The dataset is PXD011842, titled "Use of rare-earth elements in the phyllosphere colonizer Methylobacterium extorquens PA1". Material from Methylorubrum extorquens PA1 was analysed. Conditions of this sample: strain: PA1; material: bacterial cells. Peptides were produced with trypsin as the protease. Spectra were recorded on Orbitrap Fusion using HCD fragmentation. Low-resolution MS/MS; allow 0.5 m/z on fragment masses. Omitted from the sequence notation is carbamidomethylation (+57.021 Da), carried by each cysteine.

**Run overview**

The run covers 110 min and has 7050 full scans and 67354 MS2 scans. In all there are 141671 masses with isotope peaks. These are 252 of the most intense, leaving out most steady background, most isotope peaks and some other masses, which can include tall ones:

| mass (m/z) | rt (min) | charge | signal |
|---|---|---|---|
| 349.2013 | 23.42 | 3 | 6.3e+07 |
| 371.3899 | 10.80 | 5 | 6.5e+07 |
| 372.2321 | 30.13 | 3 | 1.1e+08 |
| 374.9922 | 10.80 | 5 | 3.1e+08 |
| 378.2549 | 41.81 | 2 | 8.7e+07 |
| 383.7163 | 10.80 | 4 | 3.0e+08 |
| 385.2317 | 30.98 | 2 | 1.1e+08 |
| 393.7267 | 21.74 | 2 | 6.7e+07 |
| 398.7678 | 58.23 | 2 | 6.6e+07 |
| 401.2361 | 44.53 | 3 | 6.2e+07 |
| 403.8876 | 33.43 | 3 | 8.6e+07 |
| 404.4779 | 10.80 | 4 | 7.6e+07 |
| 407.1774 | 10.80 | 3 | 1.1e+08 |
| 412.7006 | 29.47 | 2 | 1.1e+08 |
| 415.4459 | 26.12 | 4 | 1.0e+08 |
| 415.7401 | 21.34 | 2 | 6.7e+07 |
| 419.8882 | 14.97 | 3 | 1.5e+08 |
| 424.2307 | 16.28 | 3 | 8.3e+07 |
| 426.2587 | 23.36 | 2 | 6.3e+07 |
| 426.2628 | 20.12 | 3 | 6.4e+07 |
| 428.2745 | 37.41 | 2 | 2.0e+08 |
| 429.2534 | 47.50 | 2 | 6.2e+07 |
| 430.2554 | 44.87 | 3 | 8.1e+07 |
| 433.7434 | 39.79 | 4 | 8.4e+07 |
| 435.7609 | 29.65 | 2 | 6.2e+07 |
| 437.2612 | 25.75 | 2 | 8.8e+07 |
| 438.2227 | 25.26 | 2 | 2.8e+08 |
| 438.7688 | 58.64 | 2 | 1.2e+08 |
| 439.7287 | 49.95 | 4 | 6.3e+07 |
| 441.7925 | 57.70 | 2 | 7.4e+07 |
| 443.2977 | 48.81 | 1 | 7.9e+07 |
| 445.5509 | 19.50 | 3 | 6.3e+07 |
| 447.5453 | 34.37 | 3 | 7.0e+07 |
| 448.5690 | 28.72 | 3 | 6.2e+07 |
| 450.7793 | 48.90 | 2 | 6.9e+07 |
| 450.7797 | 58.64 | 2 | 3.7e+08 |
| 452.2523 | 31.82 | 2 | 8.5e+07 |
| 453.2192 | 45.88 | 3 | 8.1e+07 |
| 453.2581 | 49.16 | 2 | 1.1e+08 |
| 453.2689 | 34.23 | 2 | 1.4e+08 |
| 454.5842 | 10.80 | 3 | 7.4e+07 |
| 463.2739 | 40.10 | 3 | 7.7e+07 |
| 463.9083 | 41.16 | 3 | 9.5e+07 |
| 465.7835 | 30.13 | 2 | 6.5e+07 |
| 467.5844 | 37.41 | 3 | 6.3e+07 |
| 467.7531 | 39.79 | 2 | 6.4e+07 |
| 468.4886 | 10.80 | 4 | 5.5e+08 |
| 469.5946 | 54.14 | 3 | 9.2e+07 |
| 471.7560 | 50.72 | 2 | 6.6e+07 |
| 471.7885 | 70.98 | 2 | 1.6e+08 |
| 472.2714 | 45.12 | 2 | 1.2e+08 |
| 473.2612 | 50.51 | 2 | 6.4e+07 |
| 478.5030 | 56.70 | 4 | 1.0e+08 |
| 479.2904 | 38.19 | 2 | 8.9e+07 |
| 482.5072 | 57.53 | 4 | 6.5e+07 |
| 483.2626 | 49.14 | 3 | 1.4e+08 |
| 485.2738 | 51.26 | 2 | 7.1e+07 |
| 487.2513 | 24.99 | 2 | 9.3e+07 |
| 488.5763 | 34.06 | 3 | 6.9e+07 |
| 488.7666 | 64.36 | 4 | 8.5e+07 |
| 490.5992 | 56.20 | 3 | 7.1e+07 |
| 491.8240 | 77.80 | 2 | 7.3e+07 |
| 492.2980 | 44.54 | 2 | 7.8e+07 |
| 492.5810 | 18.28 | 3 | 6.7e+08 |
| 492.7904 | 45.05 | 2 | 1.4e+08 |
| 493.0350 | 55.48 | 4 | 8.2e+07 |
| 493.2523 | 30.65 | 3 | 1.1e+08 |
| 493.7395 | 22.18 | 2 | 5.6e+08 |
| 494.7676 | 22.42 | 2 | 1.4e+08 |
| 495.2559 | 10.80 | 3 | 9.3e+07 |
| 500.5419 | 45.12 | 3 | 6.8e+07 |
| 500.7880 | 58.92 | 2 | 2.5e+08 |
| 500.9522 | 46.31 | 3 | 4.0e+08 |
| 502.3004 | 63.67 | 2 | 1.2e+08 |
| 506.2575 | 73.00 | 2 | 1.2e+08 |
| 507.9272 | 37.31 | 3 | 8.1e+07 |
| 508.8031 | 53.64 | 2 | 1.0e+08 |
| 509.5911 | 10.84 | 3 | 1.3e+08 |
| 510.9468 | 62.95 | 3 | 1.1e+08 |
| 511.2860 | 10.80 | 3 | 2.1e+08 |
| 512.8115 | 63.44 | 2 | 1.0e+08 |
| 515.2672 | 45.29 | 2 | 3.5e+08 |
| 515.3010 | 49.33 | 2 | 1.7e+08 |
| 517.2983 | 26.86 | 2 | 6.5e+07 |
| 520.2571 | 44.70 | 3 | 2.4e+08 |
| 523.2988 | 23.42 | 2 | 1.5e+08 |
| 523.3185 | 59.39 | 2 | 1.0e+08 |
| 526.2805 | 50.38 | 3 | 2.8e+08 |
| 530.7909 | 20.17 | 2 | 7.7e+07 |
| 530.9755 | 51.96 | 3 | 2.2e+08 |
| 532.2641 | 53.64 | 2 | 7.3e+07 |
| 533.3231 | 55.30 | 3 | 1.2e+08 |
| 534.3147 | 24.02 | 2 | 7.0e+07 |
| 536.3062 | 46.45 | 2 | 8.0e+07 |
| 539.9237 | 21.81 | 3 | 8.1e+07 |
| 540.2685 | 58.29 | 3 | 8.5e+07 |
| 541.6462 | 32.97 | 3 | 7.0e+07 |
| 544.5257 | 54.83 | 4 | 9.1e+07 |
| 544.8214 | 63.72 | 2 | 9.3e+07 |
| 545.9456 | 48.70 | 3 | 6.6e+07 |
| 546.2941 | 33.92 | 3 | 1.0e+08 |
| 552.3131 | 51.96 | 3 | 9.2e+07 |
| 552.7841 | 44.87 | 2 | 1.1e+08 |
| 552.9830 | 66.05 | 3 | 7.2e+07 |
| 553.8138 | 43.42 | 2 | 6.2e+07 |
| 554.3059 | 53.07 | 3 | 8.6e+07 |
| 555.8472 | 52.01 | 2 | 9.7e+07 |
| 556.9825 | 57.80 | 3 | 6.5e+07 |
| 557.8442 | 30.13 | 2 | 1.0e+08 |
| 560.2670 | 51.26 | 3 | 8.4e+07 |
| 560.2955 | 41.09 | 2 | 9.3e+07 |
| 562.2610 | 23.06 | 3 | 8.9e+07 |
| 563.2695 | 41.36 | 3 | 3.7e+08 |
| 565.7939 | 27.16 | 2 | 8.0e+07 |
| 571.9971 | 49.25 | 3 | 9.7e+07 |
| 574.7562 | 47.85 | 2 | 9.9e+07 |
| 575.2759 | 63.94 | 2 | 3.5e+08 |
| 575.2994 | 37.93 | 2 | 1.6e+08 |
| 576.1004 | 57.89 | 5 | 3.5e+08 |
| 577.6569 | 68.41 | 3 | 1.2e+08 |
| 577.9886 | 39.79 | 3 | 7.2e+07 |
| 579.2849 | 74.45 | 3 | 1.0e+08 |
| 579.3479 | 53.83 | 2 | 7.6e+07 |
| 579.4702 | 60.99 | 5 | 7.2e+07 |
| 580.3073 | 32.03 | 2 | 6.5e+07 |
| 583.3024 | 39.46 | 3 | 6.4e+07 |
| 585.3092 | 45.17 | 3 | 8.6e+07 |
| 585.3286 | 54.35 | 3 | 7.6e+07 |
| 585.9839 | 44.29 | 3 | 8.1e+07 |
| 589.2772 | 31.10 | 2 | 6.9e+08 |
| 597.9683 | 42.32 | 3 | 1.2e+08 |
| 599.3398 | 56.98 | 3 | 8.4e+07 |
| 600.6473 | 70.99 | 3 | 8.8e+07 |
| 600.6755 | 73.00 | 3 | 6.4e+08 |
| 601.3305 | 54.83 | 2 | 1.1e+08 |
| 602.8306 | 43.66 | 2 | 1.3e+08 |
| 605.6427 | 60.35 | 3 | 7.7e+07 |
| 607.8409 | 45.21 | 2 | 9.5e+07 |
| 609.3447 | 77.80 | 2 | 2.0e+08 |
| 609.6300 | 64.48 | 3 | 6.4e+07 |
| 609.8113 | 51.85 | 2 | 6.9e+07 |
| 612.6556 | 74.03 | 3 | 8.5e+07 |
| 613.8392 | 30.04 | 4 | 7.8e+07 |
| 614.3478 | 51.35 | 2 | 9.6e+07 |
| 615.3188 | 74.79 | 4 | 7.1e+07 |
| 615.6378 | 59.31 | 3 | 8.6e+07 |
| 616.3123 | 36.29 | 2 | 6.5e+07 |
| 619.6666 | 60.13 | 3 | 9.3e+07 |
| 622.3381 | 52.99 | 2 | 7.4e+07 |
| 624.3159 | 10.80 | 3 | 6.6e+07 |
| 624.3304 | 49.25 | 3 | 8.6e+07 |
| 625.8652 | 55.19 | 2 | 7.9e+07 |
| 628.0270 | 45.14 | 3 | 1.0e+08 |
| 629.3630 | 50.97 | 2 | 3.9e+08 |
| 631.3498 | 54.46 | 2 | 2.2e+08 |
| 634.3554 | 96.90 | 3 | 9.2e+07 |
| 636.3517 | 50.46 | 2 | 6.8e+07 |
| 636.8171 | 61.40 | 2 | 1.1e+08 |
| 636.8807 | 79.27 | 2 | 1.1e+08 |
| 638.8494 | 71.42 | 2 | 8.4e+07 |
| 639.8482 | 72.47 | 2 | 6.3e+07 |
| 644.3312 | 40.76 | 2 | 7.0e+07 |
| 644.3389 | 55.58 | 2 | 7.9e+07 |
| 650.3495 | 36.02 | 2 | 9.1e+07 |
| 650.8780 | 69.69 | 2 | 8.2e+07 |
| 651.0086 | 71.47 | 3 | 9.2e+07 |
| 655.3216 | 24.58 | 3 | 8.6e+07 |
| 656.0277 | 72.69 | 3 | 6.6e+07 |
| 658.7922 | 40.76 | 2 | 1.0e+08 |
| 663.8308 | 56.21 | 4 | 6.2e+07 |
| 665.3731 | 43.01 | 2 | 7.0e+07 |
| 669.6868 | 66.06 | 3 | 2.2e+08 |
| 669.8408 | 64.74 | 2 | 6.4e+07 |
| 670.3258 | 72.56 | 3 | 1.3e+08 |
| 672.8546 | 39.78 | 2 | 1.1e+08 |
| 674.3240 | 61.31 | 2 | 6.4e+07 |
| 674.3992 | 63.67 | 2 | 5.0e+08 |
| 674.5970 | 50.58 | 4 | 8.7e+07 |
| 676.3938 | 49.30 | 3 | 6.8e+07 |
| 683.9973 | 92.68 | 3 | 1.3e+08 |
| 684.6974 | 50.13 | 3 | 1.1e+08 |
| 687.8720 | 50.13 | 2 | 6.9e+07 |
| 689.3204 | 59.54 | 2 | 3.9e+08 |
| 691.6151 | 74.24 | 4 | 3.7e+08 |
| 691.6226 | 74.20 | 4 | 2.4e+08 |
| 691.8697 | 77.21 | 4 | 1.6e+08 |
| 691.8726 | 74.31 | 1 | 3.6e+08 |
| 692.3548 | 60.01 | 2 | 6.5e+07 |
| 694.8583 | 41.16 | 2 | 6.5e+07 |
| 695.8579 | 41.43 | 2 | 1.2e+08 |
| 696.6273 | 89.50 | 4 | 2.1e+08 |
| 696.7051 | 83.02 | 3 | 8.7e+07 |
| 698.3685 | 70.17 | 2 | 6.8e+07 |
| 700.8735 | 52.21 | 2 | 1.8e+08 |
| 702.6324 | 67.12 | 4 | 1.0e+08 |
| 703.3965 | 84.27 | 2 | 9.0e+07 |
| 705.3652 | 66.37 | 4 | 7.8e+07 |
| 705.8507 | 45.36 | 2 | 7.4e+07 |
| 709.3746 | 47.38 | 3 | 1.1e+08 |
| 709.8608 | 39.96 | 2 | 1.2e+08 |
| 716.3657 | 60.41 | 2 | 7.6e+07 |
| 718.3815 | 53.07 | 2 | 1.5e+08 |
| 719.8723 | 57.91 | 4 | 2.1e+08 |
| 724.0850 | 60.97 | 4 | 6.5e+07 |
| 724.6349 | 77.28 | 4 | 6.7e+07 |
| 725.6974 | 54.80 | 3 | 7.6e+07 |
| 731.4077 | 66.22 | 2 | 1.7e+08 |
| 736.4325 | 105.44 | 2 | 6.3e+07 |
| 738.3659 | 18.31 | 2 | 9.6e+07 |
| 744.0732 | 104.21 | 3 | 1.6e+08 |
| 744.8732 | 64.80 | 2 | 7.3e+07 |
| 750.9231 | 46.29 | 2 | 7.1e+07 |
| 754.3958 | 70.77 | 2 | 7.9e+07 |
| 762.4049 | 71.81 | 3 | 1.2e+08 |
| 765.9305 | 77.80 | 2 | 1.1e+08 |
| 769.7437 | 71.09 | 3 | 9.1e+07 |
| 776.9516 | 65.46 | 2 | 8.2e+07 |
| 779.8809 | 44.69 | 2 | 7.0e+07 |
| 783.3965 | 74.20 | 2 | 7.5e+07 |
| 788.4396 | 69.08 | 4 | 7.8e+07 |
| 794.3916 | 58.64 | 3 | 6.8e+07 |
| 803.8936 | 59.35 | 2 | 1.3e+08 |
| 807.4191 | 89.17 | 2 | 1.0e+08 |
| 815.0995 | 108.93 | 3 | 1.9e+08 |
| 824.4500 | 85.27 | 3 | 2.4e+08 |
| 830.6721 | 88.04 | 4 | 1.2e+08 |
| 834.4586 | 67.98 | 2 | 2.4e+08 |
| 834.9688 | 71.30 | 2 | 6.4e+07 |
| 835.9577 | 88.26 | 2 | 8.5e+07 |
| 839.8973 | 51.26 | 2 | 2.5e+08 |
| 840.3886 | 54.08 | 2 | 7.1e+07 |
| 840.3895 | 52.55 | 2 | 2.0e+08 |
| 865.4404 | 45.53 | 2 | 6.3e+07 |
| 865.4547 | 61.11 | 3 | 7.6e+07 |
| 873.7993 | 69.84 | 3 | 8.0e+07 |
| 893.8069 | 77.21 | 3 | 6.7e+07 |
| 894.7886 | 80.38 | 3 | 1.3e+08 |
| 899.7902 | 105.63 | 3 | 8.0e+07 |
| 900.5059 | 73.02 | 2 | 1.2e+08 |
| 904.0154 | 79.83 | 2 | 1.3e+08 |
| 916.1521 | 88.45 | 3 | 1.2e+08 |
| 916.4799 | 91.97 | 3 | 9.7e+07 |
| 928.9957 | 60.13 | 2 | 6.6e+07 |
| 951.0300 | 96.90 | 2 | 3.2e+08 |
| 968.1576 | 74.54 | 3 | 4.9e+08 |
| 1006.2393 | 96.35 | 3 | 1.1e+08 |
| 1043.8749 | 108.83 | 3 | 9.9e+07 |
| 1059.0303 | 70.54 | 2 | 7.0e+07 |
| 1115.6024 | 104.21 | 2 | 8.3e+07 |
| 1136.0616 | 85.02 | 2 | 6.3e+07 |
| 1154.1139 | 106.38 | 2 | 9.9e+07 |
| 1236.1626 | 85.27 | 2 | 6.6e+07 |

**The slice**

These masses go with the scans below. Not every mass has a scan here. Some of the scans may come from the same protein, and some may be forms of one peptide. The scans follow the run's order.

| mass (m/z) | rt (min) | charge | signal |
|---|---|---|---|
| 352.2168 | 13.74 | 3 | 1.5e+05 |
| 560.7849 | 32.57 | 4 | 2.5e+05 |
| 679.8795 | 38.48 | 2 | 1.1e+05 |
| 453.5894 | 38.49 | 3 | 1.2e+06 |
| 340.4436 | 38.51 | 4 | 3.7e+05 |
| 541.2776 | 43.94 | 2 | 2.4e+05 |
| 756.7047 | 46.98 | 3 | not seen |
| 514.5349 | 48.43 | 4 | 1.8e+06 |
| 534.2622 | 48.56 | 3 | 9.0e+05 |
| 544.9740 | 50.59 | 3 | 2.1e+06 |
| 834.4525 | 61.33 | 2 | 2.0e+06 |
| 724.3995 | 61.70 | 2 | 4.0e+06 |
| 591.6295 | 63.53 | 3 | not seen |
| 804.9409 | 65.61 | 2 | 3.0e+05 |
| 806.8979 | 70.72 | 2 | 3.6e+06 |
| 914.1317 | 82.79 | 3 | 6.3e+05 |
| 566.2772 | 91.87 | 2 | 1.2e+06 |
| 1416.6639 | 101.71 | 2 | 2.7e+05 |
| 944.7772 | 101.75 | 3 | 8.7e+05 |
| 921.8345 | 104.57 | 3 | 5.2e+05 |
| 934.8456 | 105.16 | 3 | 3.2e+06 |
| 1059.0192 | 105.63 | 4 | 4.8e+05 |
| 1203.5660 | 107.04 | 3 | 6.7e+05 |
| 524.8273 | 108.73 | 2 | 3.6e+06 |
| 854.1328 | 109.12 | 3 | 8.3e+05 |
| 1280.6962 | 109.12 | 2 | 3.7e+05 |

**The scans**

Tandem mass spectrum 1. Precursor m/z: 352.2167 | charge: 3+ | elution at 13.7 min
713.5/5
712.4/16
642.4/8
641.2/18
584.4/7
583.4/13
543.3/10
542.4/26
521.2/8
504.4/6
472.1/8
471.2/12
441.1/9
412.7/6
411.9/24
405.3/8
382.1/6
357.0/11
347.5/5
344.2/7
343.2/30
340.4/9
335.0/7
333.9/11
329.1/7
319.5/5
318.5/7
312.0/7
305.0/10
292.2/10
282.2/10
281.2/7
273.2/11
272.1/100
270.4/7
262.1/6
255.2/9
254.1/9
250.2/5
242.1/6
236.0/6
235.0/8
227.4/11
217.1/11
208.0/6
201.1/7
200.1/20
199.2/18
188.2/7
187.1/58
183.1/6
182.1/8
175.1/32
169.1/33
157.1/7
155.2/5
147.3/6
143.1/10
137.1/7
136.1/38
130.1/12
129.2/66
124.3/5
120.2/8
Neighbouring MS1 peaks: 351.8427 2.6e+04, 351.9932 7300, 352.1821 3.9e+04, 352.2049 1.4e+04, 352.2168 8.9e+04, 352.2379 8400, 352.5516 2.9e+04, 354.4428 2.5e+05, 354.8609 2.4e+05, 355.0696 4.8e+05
Best candidate: TLQAVAKPAR (almost certain)
Peak labels:
175.1 → y1+
471.2 → y4+
542.4 → y5+
272.1 → y5++
641.2 → y6+
405.3 → b8++
441.1 → b9++
187.1 → a2+
343.2 → y3+ or b3+
357.0 → y7++ or b7++
712.4 → y7+ or b7+
543.3 → y5+ iso1
642.4 → y6+ iso1

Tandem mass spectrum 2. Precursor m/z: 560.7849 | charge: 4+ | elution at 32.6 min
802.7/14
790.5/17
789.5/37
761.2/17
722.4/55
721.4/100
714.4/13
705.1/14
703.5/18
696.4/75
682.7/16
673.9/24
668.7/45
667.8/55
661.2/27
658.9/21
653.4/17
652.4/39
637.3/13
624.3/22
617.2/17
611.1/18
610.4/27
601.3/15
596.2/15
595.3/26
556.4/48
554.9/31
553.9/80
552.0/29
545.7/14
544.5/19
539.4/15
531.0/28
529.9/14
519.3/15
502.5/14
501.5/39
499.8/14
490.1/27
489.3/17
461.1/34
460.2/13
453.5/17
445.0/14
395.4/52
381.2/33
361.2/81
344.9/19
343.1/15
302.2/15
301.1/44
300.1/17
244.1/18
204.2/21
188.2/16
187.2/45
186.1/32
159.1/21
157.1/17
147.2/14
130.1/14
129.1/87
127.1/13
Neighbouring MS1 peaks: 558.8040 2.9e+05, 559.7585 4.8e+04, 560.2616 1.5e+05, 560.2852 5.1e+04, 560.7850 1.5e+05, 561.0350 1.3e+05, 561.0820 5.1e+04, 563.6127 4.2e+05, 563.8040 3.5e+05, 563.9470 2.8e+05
Best candidate: RPVIEGHMGELN(deam)GKPSTMTGK (highly likely)
Peak labels:
147.2 → y1+
204.2 → y2+
624.3 → y6+
721.4 → y7+
361.2 → y7++
661.2 → y13++
595.3 → b5+
652.4 → b6+
789.5 → b7+
395.4 → b7++
489.3 → b9++
553.9 → b10++
610.4 → b11++
667.8 → b12++
696.4 → b13++
186.1 → y2-H2O+
519.3 → y5-H2O+
129.1 → a1+ or y1-H2O+
556.4 → precursor-H2O++++
653.4 → b6+ iso1
722.4 → y7+ iso1
790.5 → b7+ iso1

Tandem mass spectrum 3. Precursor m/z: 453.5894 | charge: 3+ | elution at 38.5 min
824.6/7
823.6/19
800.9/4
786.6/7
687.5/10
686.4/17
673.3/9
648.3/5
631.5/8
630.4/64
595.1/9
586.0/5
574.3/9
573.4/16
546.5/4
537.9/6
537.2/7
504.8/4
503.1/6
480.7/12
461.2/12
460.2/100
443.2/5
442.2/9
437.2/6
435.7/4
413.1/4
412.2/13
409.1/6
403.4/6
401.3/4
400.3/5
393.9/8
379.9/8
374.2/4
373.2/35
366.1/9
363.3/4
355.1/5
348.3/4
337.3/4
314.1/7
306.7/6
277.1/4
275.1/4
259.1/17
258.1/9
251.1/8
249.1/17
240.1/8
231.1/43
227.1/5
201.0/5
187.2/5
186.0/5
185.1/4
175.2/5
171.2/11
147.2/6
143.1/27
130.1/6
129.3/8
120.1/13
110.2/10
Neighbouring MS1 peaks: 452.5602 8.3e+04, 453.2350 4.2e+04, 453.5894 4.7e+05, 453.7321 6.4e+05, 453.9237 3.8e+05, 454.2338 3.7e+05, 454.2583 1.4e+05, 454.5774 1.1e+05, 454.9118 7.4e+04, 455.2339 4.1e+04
Best candidate: VADIHHLIPTSR (almost certain)
Peak labels:
175.2 → y1+
363.3 → y3+
460.2 → y4+
231.1 → y4++
573.4 → y5+
686.4 → y6+
823.6 → y7+
412.2 → y7++
480.7 → y8++
595.1 → y10++
630.4 → y11++
171.2 → b2+
673.3 → b6+
337.3 → b6++
786.6 → b7+
393.9 → b7++
442.2 → y4-H2O+
143.1 → a2+
258.1 → a3+
110.2 → Imm-H
461.2 → y4+ iso1
687.5 → y6+ iso1
824.6 → y7+ iso1

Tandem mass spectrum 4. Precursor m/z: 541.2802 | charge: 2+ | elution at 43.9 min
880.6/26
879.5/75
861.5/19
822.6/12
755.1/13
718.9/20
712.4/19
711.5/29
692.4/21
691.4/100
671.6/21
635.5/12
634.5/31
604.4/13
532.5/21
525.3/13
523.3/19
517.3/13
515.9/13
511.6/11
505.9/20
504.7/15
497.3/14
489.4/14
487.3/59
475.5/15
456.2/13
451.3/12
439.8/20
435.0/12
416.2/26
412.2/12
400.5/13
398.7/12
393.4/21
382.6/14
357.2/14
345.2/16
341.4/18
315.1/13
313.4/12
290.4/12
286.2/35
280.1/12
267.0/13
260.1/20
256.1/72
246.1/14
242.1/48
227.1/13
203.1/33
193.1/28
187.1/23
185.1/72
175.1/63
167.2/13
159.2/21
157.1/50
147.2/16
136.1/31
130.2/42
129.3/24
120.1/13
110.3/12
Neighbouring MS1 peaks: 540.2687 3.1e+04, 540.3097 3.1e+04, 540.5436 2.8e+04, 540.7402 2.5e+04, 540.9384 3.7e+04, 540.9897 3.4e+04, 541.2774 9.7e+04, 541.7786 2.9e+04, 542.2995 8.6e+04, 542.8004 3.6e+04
Best candidate: TTGMGFAAVAR (highly likely)
Peak labels:
246.1 → y2+
345.2 → y3+
416.2 → y4+
487.3 → y5+
634.5 → y6+
691.4 → y7+
822.6 → y8+
879.5 → y9+
203.1 → b2+
260.1 → b3+
157.1 → y1-H2O+
185.1 → b2-H2O+
242.1 → b3-H2O+
175.1 → a2+ or y1+
532.5 → precursor-H2O++
120.1 → Imm-F
635.5 → y6+ iso1
692.4 → y7+ iso1
880.6 → y9+ iso1

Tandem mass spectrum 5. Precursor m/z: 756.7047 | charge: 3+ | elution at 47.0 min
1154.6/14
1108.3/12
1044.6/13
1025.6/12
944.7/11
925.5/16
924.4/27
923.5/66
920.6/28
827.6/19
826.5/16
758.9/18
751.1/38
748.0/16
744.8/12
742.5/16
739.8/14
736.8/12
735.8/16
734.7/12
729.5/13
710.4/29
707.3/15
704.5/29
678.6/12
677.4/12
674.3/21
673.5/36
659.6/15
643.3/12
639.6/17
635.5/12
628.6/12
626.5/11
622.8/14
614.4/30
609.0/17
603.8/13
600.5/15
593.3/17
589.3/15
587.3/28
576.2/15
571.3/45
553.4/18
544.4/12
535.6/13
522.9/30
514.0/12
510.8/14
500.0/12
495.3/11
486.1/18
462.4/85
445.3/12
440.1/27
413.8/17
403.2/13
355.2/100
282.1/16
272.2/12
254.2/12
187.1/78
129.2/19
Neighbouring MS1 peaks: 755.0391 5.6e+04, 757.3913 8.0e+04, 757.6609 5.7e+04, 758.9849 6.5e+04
Best candidate: MRDLAKEEAAETPPDYIYR (highly likely)
Peak labels:
614.4 → y4+
729.5 → y5+
826.5 → y6+
923.5 → y7+
462.4 → y7++
403.2 → b3+
587.3 → b5+
1044.6 → b9+
522.9 → b9++
673.5 → b12++
413.8 → y6++ or b7-H2O++
514.0 → b9-H2O++ or b14+++
622.8 → b11++ or y16+++
751.1 → precursor-H2O+++
924.4 → y7+ iso1

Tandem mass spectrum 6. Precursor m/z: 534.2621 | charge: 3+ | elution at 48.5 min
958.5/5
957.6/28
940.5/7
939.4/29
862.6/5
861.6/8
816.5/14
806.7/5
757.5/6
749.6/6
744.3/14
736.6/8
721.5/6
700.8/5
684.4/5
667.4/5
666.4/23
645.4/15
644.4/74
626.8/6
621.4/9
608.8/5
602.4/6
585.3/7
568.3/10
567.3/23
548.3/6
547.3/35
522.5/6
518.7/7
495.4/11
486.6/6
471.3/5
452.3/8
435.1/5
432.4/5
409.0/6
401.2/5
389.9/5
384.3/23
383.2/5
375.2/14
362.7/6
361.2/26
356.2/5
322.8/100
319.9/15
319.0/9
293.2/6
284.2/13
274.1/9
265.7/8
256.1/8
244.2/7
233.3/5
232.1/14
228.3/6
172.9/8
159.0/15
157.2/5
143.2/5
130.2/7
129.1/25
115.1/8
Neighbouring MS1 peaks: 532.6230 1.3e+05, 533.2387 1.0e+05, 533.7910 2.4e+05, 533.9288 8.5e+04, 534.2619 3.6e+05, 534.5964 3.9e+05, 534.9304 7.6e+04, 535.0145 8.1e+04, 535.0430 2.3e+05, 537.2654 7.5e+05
Best candidate: EALRDVTGDPWEGR (almost certain)
Peak labels:
232.1 → y2+
361.2 → y3+
547.3 → y4+
644.4 → y5+
322.8 → y5++
816.5 → y7+
409.0 → y7++
700.8 → y12++
736.6 → y13++
585.3 → b5+
684.4 → b6+
957.6 → b9+
157.2 → y1-H2O+
452.3 → b4-H2O+
567.3 → b5-H2O+
666.4 → b6-H2O+
384.3 → b7-H2O++
939.4 → b9-H2O+
159.0 → Imm-W
548.3 → y4+ iso1
568.3 → b5-H2O+ iso1
645.4 → y5+ iso1
940.5 → b9-H2O+ iso1
958.5 → b9+ iso1

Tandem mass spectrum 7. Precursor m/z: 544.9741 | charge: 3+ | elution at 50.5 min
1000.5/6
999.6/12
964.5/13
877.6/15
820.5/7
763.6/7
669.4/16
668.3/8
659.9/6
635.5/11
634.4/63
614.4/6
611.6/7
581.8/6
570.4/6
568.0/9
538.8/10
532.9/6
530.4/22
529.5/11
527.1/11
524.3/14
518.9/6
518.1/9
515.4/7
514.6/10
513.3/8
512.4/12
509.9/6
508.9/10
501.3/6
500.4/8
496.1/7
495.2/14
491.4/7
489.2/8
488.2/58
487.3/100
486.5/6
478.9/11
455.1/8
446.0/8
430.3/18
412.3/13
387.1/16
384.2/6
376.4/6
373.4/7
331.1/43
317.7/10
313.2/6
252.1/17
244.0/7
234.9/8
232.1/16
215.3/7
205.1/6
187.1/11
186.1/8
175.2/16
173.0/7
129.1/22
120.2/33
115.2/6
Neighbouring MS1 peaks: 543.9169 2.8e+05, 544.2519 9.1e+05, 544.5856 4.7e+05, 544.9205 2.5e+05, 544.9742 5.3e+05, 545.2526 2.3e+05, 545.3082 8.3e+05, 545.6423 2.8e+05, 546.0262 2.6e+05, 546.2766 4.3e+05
Best candidate: GKIITGVSGGEFGVVGR (almost certain)
Peak labels:
175.2 → y1+
232.1 → y2+
331.1 → y3+
430.3 → y4+
487.3 → y5+
634.4 → y6+
317.7 → y6++
763.6 → y7+
820.5 → y8+
964.5 → y10+
611.6 → y13++
668.3 → y14++
186.1 → b2+
412.3 → b4+
570.4 → b6+
669.4 → b7+
999.6 → b11+
500.4 → b11++
313.2 → y3-H2O+
491.4 → b11-H2O++
120.2 → Imm-F
635.5 → y6+ iso1
1000.5 → b11+ iso1

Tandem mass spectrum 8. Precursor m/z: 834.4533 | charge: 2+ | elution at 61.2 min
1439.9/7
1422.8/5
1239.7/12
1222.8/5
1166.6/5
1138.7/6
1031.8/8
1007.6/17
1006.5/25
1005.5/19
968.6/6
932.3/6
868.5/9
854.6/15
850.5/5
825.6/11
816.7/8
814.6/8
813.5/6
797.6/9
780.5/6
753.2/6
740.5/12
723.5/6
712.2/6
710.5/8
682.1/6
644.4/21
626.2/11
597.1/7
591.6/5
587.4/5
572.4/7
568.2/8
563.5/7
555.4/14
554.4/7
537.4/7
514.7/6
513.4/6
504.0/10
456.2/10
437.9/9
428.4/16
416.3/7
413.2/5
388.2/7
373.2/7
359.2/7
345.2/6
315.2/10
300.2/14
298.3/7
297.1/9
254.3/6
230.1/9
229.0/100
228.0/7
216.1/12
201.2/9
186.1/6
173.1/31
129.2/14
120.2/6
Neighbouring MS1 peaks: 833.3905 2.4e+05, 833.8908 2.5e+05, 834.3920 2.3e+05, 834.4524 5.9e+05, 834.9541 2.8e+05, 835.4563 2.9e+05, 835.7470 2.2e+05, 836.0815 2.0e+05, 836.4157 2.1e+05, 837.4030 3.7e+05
Best candidate: SIGTNVQNPLSEKAPL (almost certain)
Peak labels:
229.0 → y2+
300.2 → y3+
428.4 → y4+
644.4 → y6+
854.6 → y8+
968.6 → y9+
201.2 → b2+
359.2 → b4+
572.4 → b6+
814.6 → b8+
1439.9 → b14+
740.5 → y7-NH3+
456.2 → b5-NH3+
554.4 → b6-H2O+
555.4 → b6-NH3+
1006.5 → b10-H2O+
1222.8 → b12-H2O+
1422.8 → b14-NH3+
173.1 → a2+
825.6 → precursor-H2O++
1007.6 → b10-H2O+ iso1

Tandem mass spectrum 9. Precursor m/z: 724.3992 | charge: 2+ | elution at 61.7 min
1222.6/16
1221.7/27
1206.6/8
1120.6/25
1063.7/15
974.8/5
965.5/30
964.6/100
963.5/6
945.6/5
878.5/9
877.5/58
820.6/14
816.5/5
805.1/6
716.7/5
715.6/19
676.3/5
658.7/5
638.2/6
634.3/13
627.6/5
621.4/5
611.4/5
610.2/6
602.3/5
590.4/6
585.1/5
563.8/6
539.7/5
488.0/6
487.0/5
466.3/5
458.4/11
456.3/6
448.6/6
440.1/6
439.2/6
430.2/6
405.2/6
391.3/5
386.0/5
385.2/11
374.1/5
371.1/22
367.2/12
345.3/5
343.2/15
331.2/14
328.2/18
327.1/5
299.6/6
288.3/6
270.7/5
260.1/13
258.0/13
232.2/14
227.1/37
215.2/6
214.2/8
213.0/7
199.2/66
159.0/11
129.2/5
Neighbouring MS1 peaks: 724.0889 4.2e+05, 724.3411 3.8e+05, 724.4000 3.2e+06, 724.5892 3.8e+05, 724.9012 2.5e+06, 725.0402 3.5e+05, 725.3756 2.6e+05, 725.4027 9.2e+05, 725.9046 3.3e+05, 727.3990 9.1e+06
Relative to scan 7, this peptide measures about 185.12 Da lighter. Recurring here: scan 7's y2+, y3+, y4+, y6+, y8+ and y10+. Shifted by that mass: scan 7's b4+ to 227.1 (b2+ here), b6+ to 385.2 (b4+ here).
Best candidate: IITGVSGGEFGVVGR (almost certain)
Peak labels:
232.2 → y2+
331.2 → y3+
430.2 → y4+
634.3 → y6+
820.6 → y8+
877.5 → y9+
964.6 → y10+
1063.7 → y11+
1120.6 → y12+
1221.7 → y13+
227.1 → b2+
328.2 → b3+
385.2 → b4+
214.2 → y2-H2O+
367.2 → b4-H2O+
466.3 → b5-H2O+
199.2 → a2+
456.3 → a5+
715.6 → precursor-H2O++
878.5 → y9+ iso1
965.5 → y10+ iso1
1222.6 → y13+ iso1

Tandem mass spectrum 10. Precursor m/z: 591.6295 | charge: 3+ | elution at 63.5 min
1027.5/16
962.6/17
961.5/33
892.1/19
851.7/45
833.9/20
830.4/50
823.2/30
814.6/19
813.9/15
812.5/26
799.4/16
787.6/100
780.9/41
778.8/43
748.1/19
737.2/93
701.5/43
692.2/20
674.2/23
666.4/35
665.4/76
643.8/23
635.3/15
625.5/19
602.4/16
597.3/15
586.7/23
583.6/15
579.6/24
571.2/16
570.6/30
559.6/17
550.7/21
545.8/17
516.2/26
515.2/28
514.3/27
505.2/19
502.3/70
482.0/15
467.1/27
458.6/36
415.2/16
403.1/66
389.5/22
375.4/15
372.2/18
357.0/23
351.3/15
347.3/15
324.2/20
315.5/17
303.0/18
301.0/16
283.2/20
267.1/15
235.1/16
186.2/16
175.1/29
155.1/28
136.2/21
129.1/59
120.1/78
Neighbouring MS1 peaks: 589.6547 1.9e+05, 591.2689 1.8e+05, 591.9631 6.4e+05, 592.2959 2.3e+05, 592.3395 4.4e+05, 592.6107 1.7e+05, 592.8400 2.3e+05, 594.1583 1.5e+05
Best candidate: AGATADRNGFFYVLDR (almost certain)
Peak labels:
175.1 → y1+
403.1 → y3+
502.3 → y4+
665.4 → y5+
812.5 → y6+
643.8 → y10++
701.5 → y11++
737.2 → y12++
787.6 → y13++
823.2 → y14++
851.7 → y15++
129.1 → b2+
372.2 → b5+
961.5 → b10+
283.2 → b4-H2O+
545.8 → b11-H2O++
120.1 → Imm-F
136.2 → Imm-Y
666.4 → y5+ iso1
962.6 → b10+ iso1

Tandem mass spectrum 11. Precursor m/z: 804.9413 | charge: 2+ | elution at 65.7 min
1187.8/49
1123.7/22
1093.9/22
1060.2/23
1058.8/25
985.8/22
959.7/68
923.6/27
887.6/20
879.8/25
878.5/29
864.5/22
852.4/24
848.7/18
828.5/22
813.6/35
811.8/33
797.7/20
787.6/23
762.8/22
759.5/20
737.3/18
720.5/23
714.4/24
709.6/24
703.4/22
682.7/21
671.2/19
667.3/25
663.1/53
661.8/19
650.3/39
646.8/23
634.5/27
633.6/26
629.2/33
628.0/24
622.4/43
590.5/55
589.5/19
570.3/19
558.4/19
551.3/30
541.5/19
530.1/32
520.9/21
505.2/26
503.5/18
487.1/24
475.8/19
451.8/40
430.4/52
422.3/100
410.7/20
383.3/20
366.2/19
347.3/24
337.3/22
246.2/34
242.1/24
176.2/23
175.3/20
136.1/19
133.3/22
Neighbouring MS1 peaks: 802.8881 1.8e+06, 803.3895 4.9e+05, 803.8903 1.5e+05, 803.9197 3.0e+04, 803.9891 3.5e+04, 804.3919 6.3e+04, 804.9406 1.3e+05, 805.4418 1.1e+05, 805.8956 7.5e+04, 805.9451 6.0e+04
Best candidate: GNIHEVPGFIDLAVK (almost certain)
Peak labels:
246.2 → y2+
430.4 → y4+
959.7 → y9+
1058.8 → y10+
530.1 → y10++
1187.8 → y11+
663.1 → y12++
422.3 → b4+
551.3 → b5+
650.3 → b6+
590.5 → b11++
622.4 → a6+

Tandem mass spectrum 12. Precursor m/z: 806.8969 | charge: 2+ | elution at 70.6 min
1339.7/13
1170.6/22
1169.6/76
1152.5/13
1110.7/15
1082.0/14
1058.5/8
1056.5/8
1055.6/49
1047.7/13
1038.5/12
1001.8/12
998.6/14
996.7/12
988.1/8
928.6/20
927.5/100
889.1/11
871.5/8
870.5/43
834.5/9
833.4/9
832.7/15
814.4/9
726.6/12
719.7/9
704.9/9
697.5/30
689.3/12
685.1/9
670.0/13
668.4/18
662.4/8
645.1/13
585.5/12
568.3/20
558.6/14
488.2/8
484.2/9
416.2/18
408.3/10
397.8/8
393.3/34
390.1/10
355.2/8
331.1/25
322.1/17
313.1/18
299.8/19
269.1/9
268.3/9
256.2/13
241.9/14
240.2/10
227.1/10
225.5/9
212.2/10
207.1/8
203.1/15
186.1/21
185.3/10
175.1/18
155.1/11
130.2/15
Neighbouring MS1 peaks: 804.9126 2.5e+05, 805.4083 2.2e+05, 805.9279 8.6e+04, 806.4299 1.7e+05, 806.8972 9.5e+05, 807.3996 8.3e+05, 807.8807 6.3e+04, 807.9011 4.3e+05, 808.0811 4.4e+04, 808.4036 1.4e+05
Best candidate: TTAGINQGGSFWAFR (almost certain)
Peak labels:
322.1 → y2+
393.3 → y3+
726.6 → y5+
870.5 → y7+
927.5 → y8+
1055.6 → y9+
1169.6 → y10+
585.5 → y10++
1339.7 → y12+
203.1 → b2+
331.1 → b4+
558.6 → b6+
1038.5 → y9-NH3+
1152.5 → y10-NH3+
256.2 → b3-H2O+
313.1 → b4-H2O+
668.4 → b7-H2O+
416.2 → a5+
175.1 → y1+ or a2+
871.5 → y7+ iso1
928.6 → y8+ iso1
1056.5 → y9+ iso1
1170.6 → y10+ iso1

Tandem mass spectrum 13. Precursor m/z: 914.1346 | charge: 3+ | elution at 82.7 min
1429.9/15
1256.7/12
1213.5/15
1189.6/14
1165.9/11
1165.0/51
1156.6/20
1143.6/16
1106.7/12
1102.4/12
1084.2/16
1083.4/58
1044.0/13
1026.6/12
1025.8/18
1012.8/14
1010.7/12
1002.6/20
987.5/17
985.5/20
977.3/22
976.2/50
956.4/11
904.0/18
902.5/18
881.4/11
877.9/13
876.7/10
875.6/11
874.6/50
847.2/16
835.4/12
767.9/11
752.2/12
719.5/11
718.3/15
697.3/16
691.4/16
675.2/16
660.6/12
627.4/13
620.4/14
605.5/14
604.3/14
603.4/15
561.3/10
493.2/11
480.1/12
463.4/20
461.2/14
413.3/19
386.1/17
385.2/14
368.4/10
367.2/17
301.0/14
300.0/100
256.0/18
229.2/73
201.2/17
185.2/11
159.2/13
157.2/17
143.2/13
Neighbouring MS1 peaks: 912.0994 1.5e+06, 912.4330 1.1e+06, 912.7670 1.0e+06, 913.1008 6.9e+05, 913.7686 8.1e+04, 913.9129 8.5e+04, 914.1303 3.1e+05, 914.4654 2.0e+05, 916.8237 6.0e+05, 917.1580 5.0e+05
Best candidate: LDALYDVGLDHVQLSVQGVDAANAEK (almost certain)
Peak labels:
461.2 → y4+
603.4 → y6+
718.3 → y7+
874.6 → y9+
1002.6 → y10+
1429.9 → y14+
976.2 → y19++
1025.8 → y20++
1083.4 → y21++
1165.0 → y22++
1256.7 → y24++
229.2 → b2+
300.0 → b3+
413.3 → b4+
691.4 → b6+
985.5 → y10-NH3+
767.9 → b14-H2O++
201.2 → a2+
875.6 → y9+ iso1

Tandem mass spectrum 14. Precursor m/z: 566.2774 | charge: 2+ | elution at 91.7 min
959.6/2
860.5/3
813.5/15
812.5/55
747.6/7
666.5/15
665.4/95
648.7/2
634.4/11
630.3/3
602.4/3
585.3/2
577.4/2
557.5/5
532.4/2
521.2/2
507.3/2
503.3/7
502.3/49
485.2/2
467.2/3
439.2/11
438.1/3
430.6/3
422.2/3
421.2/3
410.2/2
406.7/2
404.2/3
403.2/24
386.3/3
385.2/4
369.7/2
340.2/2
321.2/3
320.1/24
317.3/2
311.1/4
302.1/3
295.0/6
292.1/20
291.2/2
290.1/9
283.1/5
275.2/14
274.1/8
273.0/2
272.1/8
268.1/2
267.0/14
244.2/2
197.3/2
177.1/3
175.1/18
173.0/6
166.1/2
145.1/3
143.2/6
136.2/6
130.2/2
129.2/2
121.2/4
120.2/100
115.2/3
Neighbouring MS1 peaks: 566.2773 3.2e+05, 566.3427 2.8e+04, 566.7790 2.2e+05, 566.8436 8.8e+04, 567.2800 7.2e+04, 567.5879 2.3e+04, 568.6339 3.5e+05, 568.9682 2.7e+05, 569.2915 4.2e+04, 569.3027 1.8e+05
Against scan 10, this peptide measures about 641.33 Da lighter. The peaks in common include that scan's y1+, y3+, y4+, y5+ and y6+. Shifted by that mass: that scan's b10+ to 320.1 (b3+ here).
Best candidate: N(deam)GFFYVLDR (almost certain)
Peak labels:
175.1 → y1+
290.1 → y2+
403.2 → y3+
502.3 → y4+
665.4 → y5+
812.5 → y6+
406.7 → y6++
959.6 → y7+
173.0 → b2+
320.1 → b3+
467.2 → b4+
630.3 → b5+
272.1 → y2-H2O+
385.2 → y3-H2O+
485.2 → y4-NH3+
302.1 → b3-H2O+
145.1 → a2+
292.1 → a3+
439.2 → a4+
120.2 → Imm-F
136.2 → Imm-Y
404.2 → y3+ iso1
503.3 → y4+ iso1
666.5 → y5+ iso1
813.5 → y6+ iso1

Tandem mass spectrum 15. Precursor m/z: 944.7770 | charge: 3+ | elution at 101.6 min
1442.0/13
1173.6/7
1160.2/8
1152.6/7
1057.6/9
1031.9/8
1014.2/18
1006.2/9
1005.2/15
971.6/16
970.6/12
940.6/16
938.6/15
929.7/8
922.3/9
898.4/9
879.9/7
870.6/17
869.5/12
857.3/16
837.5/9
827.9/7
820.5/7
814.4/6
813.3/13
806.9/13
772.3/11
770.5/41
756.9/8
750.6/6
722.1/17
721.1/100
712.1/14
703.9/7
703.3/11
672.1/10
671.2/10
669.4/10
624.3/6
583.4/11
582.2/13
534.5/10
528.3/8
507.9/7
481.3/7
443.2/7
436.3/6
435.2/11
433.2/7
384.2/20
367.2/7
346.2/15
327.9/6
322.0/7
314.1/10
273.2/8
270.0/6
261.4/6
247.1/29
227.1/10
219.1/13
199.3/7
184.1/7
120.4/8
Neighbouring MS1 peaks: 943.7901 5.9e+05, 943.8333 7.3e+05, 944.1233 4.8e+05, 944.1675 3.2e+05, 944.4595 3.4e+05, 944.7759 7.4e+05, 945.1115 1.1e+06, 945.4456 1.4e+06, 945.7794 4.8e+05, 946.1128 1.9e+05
Best candidate: FVVFSPEPAECEPGNDSTVTSFIFR (almost certain)
Peak labels:
322.0 → y2+
435.2 → y3+
582.2 → y4+
669.4 → y5+
770.5 → y6+
869.5 → y7+
970.6 → y8+
1057.6 → y9+
672.1 → y12++
721.1 → y13++
1014.2 → y18++
247.1 → b2+
346.2 → b3+
1031.9 → b19++
1005.2 → y18-H2O++
219.1 → a2+

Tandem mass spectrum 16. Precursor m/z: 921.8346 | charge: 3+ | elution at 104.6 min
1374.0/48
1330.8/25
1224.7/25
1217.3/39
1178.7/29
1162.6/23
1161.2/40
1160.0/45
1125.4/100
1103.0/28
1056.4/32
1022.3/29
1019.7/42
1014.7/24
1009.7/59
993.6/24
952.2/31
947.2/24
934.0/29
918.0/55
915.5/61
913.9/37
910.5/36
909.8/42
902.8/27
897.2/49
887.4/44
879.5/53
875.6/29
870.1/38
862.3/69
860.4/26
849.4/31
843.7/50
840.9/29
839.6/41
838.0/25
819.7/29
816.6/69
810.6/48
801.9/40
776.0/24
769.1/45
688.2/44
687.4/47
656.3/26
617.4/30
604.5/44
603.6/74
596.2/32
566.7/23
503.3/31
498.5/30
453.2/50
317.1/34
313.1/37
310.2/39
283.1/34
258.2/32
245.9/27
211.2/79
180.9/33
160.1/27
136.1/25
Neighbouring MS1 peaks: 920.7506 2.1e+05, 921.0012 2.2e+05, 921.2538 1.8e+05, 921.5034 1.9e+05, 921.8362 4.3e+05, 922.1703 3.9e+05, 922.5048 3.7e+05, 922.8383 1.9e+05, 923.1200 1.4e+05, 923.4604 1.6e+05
Best candidate: MNAPTPAPSPVDVIPAPVGLLAELTHR (highly likely)
Peak labels:
839.6 → y7+
1009.7 → y9+
603.6 → y11++
1374.0 → y13+
687.4 → y13++
1125.4 → y22++
317.1 → b3+
1178.7 → b12+
1019.7 → b21++
819.7 → b17-H2O++

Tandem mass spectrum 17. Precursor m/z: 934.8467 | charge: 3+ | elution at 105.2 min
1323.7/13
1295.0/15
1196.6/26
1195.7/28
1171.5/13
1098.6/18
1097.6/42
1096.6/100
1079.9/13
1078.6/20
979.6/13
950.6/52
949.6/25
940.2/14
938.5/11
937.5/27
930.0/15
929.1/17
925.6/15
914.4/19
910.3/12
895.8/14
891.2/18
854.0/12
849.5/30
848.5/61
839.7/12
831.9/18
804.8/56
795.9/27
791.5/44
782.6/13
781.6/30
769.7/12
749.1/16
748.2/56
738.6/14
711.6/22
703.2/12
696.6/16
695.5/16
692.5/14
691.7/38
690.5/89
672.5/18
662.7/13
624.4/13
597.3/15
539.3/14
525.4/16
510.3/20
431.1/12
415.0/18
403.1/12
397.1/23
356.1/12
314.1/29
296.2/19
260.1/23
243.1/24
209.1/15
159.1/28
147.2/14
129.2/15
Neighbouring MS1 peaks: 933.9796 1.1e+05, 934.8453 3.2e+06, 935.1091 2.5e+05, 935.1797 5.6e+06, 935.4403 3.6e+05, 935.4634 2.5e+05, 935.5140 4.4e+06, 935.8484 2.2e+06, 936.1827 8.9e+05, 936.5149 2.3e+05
Best candidate: NKAPLWAGVLTTAGNLVFTGTPEGFLK (almost certain)
Peak labels:
147.2 → y1+
260.1 → y2+
690.5 → y6+
791.5 → y7+
848.5 → y8+
949.6 → y9+
1096.6 → y10+
1195.7 → y11+
243.1 → b2+
314.1 → b3+
781.6 → b7+
937.5 → b9+
1323.7 → b13+
662.7 → b13++
748.2 → b15++
804.8 → b16++
854.0 → b17++
1078.6 → y10-H2O+
296.2 → b3-H2O+
929.1 → precursor-H2O+++
159.1 → Imm-W
691.7 → y6+ iso1
782.6 → b7+ iso1
849.5 → y8+ iso1
938.5 → b9+ iso1
1097.6 → y10+ iso1

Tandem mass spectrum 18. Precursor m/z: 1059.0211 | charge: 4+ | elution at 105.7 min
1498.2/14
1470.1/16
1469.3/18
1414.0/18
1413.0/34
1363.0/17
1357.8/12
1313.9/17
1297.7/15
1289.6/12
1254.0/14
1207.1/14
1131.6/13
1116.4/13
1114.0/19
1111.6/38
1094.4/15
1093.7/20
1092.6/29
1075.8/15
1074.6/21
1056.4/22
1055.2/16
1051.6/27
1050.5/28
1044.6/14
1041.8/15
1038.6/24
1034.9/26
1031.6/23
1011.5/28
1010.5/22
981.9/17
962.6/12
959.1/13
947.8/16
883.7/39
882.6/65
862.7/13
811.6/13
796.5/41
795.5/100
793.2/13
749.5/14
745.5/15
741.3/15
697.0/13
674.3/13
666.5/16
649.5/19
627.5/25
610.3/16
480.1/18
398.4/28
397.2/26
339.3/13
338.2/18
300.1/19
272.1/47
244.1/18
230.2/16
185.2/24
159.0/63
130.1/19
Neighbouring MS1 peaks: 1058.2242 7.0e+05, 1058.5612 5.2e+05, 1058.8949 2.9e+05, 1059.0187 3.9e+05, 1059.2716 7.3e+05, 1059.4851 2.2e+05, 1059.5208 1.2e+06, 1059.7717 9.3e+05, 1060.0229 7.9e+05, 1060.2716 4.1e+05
Best candidate: VLPCHAAETIPGLEFWYVTDHSLGEIWTQSPAFAAYR (highly likely)
Peak labels:
338.2 → y2+
627.5 → y5+
795.5 → y7+
398.4 → y7++
882.6 → y8+
1010.5 → y9+
1111.6 → y10+
1297.7 → y11+
649.5 → y11++
749.5 → b7+
1092.6 → b10+
1074.6 → b10-H2O+
185.2 → a2+
159.0 → Imm-W
796.5 → y7+ iso1
883.7 → y8+ iso1
1093.7 → b10+ iso1

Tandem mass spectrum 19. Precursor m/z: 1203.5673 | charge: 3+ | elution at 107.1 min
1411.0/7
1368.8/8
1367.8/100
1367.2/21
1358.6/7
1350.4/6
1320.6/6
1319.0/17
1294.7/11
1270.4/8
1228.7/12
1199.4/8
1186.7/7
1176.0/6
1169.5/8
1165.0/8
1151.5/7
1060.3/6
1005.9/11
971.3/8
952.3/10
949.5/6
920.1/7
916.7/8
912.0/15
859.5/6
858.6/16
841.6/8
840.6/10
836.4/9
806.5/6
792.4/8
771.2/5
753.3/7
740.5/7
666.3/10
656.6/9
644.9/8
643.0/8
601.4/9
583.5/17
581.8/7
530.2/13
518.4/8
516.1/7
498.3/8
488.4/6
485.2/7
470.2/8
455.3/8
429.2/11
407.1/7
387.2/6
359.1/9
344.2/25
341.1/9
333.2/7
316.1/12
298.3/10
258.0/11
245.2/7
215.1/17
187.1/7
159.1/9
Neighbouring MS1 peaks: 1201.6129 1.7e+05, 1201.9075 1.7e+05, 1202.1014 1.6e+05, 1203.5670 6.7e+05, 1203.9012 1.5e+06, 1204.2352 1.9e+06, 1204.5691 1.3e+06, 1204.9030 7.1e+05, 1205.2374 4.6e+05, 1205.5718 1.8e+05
Best candidate: TLEWATSSPPPDYNFAFTPVVHSLDAWWDMK (highly likely)
Peak labels:
836.4 → y6+
1151.5 → y9+
644.9 → y10++
792.4 → y13++
916.7 → y15++
952.3 → y16++
1270.4 → y21++
1319.0 → y22++
1367.2 → y23++
912.0 → y23+++
215.1 → b2+
344.2 → b3+
530.2 → b4+
601.4 → b5+
187.1 → a2+
316.1 → a3+
159.1 → Imm-W

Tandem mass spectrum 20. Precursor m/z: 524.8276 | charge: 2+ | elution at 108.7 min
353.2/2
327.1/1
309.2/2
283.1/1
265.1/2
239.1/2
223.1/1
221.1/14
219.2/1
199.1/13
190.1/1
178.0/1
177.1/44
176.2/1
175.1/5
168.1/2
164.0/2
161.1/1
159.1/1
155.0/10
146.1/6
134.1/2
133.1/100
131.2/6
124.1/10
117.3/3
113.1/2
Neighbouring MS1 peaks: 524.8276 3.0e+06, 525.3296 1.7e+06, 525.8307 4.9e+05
Best candidate: not identified

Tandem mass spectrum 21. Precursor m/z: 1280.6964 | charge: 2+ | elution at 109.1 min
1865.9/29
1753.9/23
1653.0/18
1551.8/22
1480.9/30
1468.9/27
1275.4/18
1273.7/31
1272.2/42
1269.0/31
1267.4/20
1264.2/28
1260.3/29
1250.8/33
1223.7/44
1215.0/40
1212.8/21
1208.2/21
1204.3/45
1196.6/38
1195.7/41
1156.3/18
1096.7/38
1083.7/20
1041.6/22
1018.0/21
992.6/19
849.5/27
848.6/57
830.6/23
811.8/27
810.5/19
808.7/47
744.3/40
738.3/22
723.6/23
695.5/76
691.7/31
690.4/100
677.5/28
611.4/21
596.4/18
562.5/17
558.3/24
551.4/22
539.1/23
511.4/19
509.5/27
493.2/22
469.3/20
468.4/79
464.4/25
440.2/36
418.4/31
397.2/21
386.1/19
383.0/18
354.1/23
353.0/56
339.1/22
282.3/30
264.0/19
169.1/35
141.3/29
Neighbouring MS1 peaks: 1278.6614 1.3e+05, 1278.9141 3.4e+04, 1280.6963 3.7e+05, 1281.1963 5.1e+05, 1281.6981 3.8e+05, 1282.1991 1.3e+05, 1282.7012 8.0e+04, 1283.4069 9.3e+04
Relative to scan 17, the neutral mass is about 242.14 Da lighter. Recurring here: that scan's y6+, y8+, y10+ and y11+. Moved by the same mass: that scan's b9+ to 695.5 (b7+ here).
Best candidate: APLWAGVLTTAGNLVFTGTPEGFLK (almost certain)
Peak labels:
464.4 → y4+
690.4 → y6+
848.6 → y8+
1096.7 → y10+
1195.7 → y11+
1865.9 → y18+
169.1 → b2+
282.3 → b3+
468.4 → b4+
596.4 → b6+
695.5 → b7+
808.7 → b8+
830.6 → y8-H2O+
677.5 → b7-H2O+
992.6 → b10-H2O+
141.3 → a2+
511.4 → a5+
1272.2 → precursor-H2O++
469.3 → b4+ iso1
849.5 → y8+ iso1
1196.6 → y11+ iso1

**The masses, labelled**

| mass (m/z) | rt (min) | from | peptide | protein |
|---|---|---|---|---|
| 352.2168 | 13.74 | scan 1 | TLQAVAKPAR | histidine kinase (A0A1S1P8E4) |
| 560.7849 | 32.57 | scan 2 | RPVIEGHMGELN(deam)GKPSTMTGK | Dehydrogenase (A0A1S1P2Q2) |
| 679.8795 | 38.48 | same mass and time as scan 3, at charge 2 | VADIHHLIPTSR | prephenate dehydratase (A0A2N9AZJ7) |
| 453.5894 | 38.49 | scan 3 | VADIHHLIPTSR | prephenate dehydratase (A0A2N9AZJ7) |
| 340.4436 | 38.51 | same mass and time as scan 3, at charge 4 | VADIHHLIPTSR | prephenate dehydratase (A0A2N9AZJ7) |
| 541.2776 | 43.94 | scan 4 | TTGMGFAAVAR | histidine kinase (A0A1S1P8E4) |
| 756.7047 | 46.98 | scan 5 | MRDLAKEEAAETPPDYIYR | pqqE |
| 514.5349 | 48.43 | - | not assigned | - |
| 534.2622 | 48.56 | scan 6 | EALRDVTGDPWEGR | cyoB |
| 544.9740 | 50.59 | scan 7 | GKIITGVSGGEFGVVGR | Dehydrogenase (A0A1S1P2Q2) |
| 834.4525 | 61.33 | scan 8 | SIGTNVQNPLSEKAPL | pqqE |
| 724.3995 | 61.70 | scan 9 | IITGVSGGEFGVVGR | Dehydrogenase (A0A1S1P2Q2) |
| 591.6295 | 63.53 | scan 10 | AGATADRNGFFYVLDR | Dehydrogenase (A0A1S1P2Q2) |
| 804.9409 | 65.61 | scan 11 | GNIHEVPGFIDLAVK | pqqE |
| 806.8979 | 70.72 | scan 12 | TTAGINQGGSFWAFR | Dehydrogenase (A0A1S1P2Q2) |
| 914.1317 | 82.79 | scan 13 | LDALYDVGLDHVQLSVQGVDAANAEK | pqqE |
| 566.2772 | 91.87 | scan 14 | N(deam)GFFYVLDR | Dehydrogenase (A0A1S1P2Q2) |
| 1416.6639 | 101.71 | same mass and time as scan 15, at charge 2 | FVVFSPEPAECEPGNDSTVTSFIFR | prephenate dehydratase (A0A2N9AZJ7) |
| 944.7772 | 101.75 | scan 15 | FVVFSPEPAECEPGNDSTVTSFIFR | prephenate dehydratase (A0A2N9AZJ7) |
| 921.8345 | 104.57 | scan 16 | MNAPTPAPSPVDVIPAPVGLLAELTHR | pqqE |
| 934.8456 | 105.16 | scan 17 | NKAPLWAGVLTTAGNLVFTGTPEGFLK | Dehydrogenase (A0A1S1P2Q2) |
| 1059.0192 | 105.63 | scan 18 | VLPCHAAETIPGLEFWYVTDHSLGEIWTQSPAFAAYR | pqqE |
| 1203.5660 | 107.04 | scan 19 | TLEWATSSPPPDYNFAFTPVVHSLDAWWDMK | cyoB |
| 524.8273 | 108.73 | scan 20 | not assigned | - |
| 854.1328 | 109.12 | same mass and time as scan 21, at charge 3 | APLWAGVLTTAGNLVFTGTPEGFLK | Dehydrogenase (A0A1S1P2Q2) |
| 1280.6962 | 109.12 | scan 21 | APLWAGVLTTAGNLVFTGTPEGFLK | Dehydrogenase (A0A1S1P2Q2) |

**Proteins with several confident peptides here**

- Scans 1 and 4: 2 peptides of histidine kinase (BK022_09045, A0A1S1P8E4, Methylorubrum extorquens). These scans cover residues 37-47 and 668-677 of its 684 residues.
- Scans 2, 7, 9, 10, 12, 14, 17 and 21: 8 peptides of Dehydrogenase (BK022_18175, A0A1S1P2Q2, Methylorubrum extorquens). These scans cover residues 188-204, 219-239, 338-353, 485-511 and 565-579 of its 587 residues.
- Scans 3 and 15: 2 peptides of prephenate dehydratase (TK0001_6182, A0A2N9AZJ7, Methylorubrum extorquens). These scans cover residues 62-73 and 175-199 of its 285 residues.
- Scans 5, 8, 11, 13, 16 and 18: 6 peptides of PqqA peptide cyclase (pqqE, A9W3R0, Methylorubrum extorquens). These scans cover residues 1-27, 109-134, 168-182, 265-301 and 350-384 of its 384 residues.
- Scans 6 and 19: 2 peptides of Cytochrome o ubiquinol oxidase subunit I (cyoB, A0A1S1PAY9, Methylorubrum extorquens). These scans cover residues 534-578 of its 667 residues.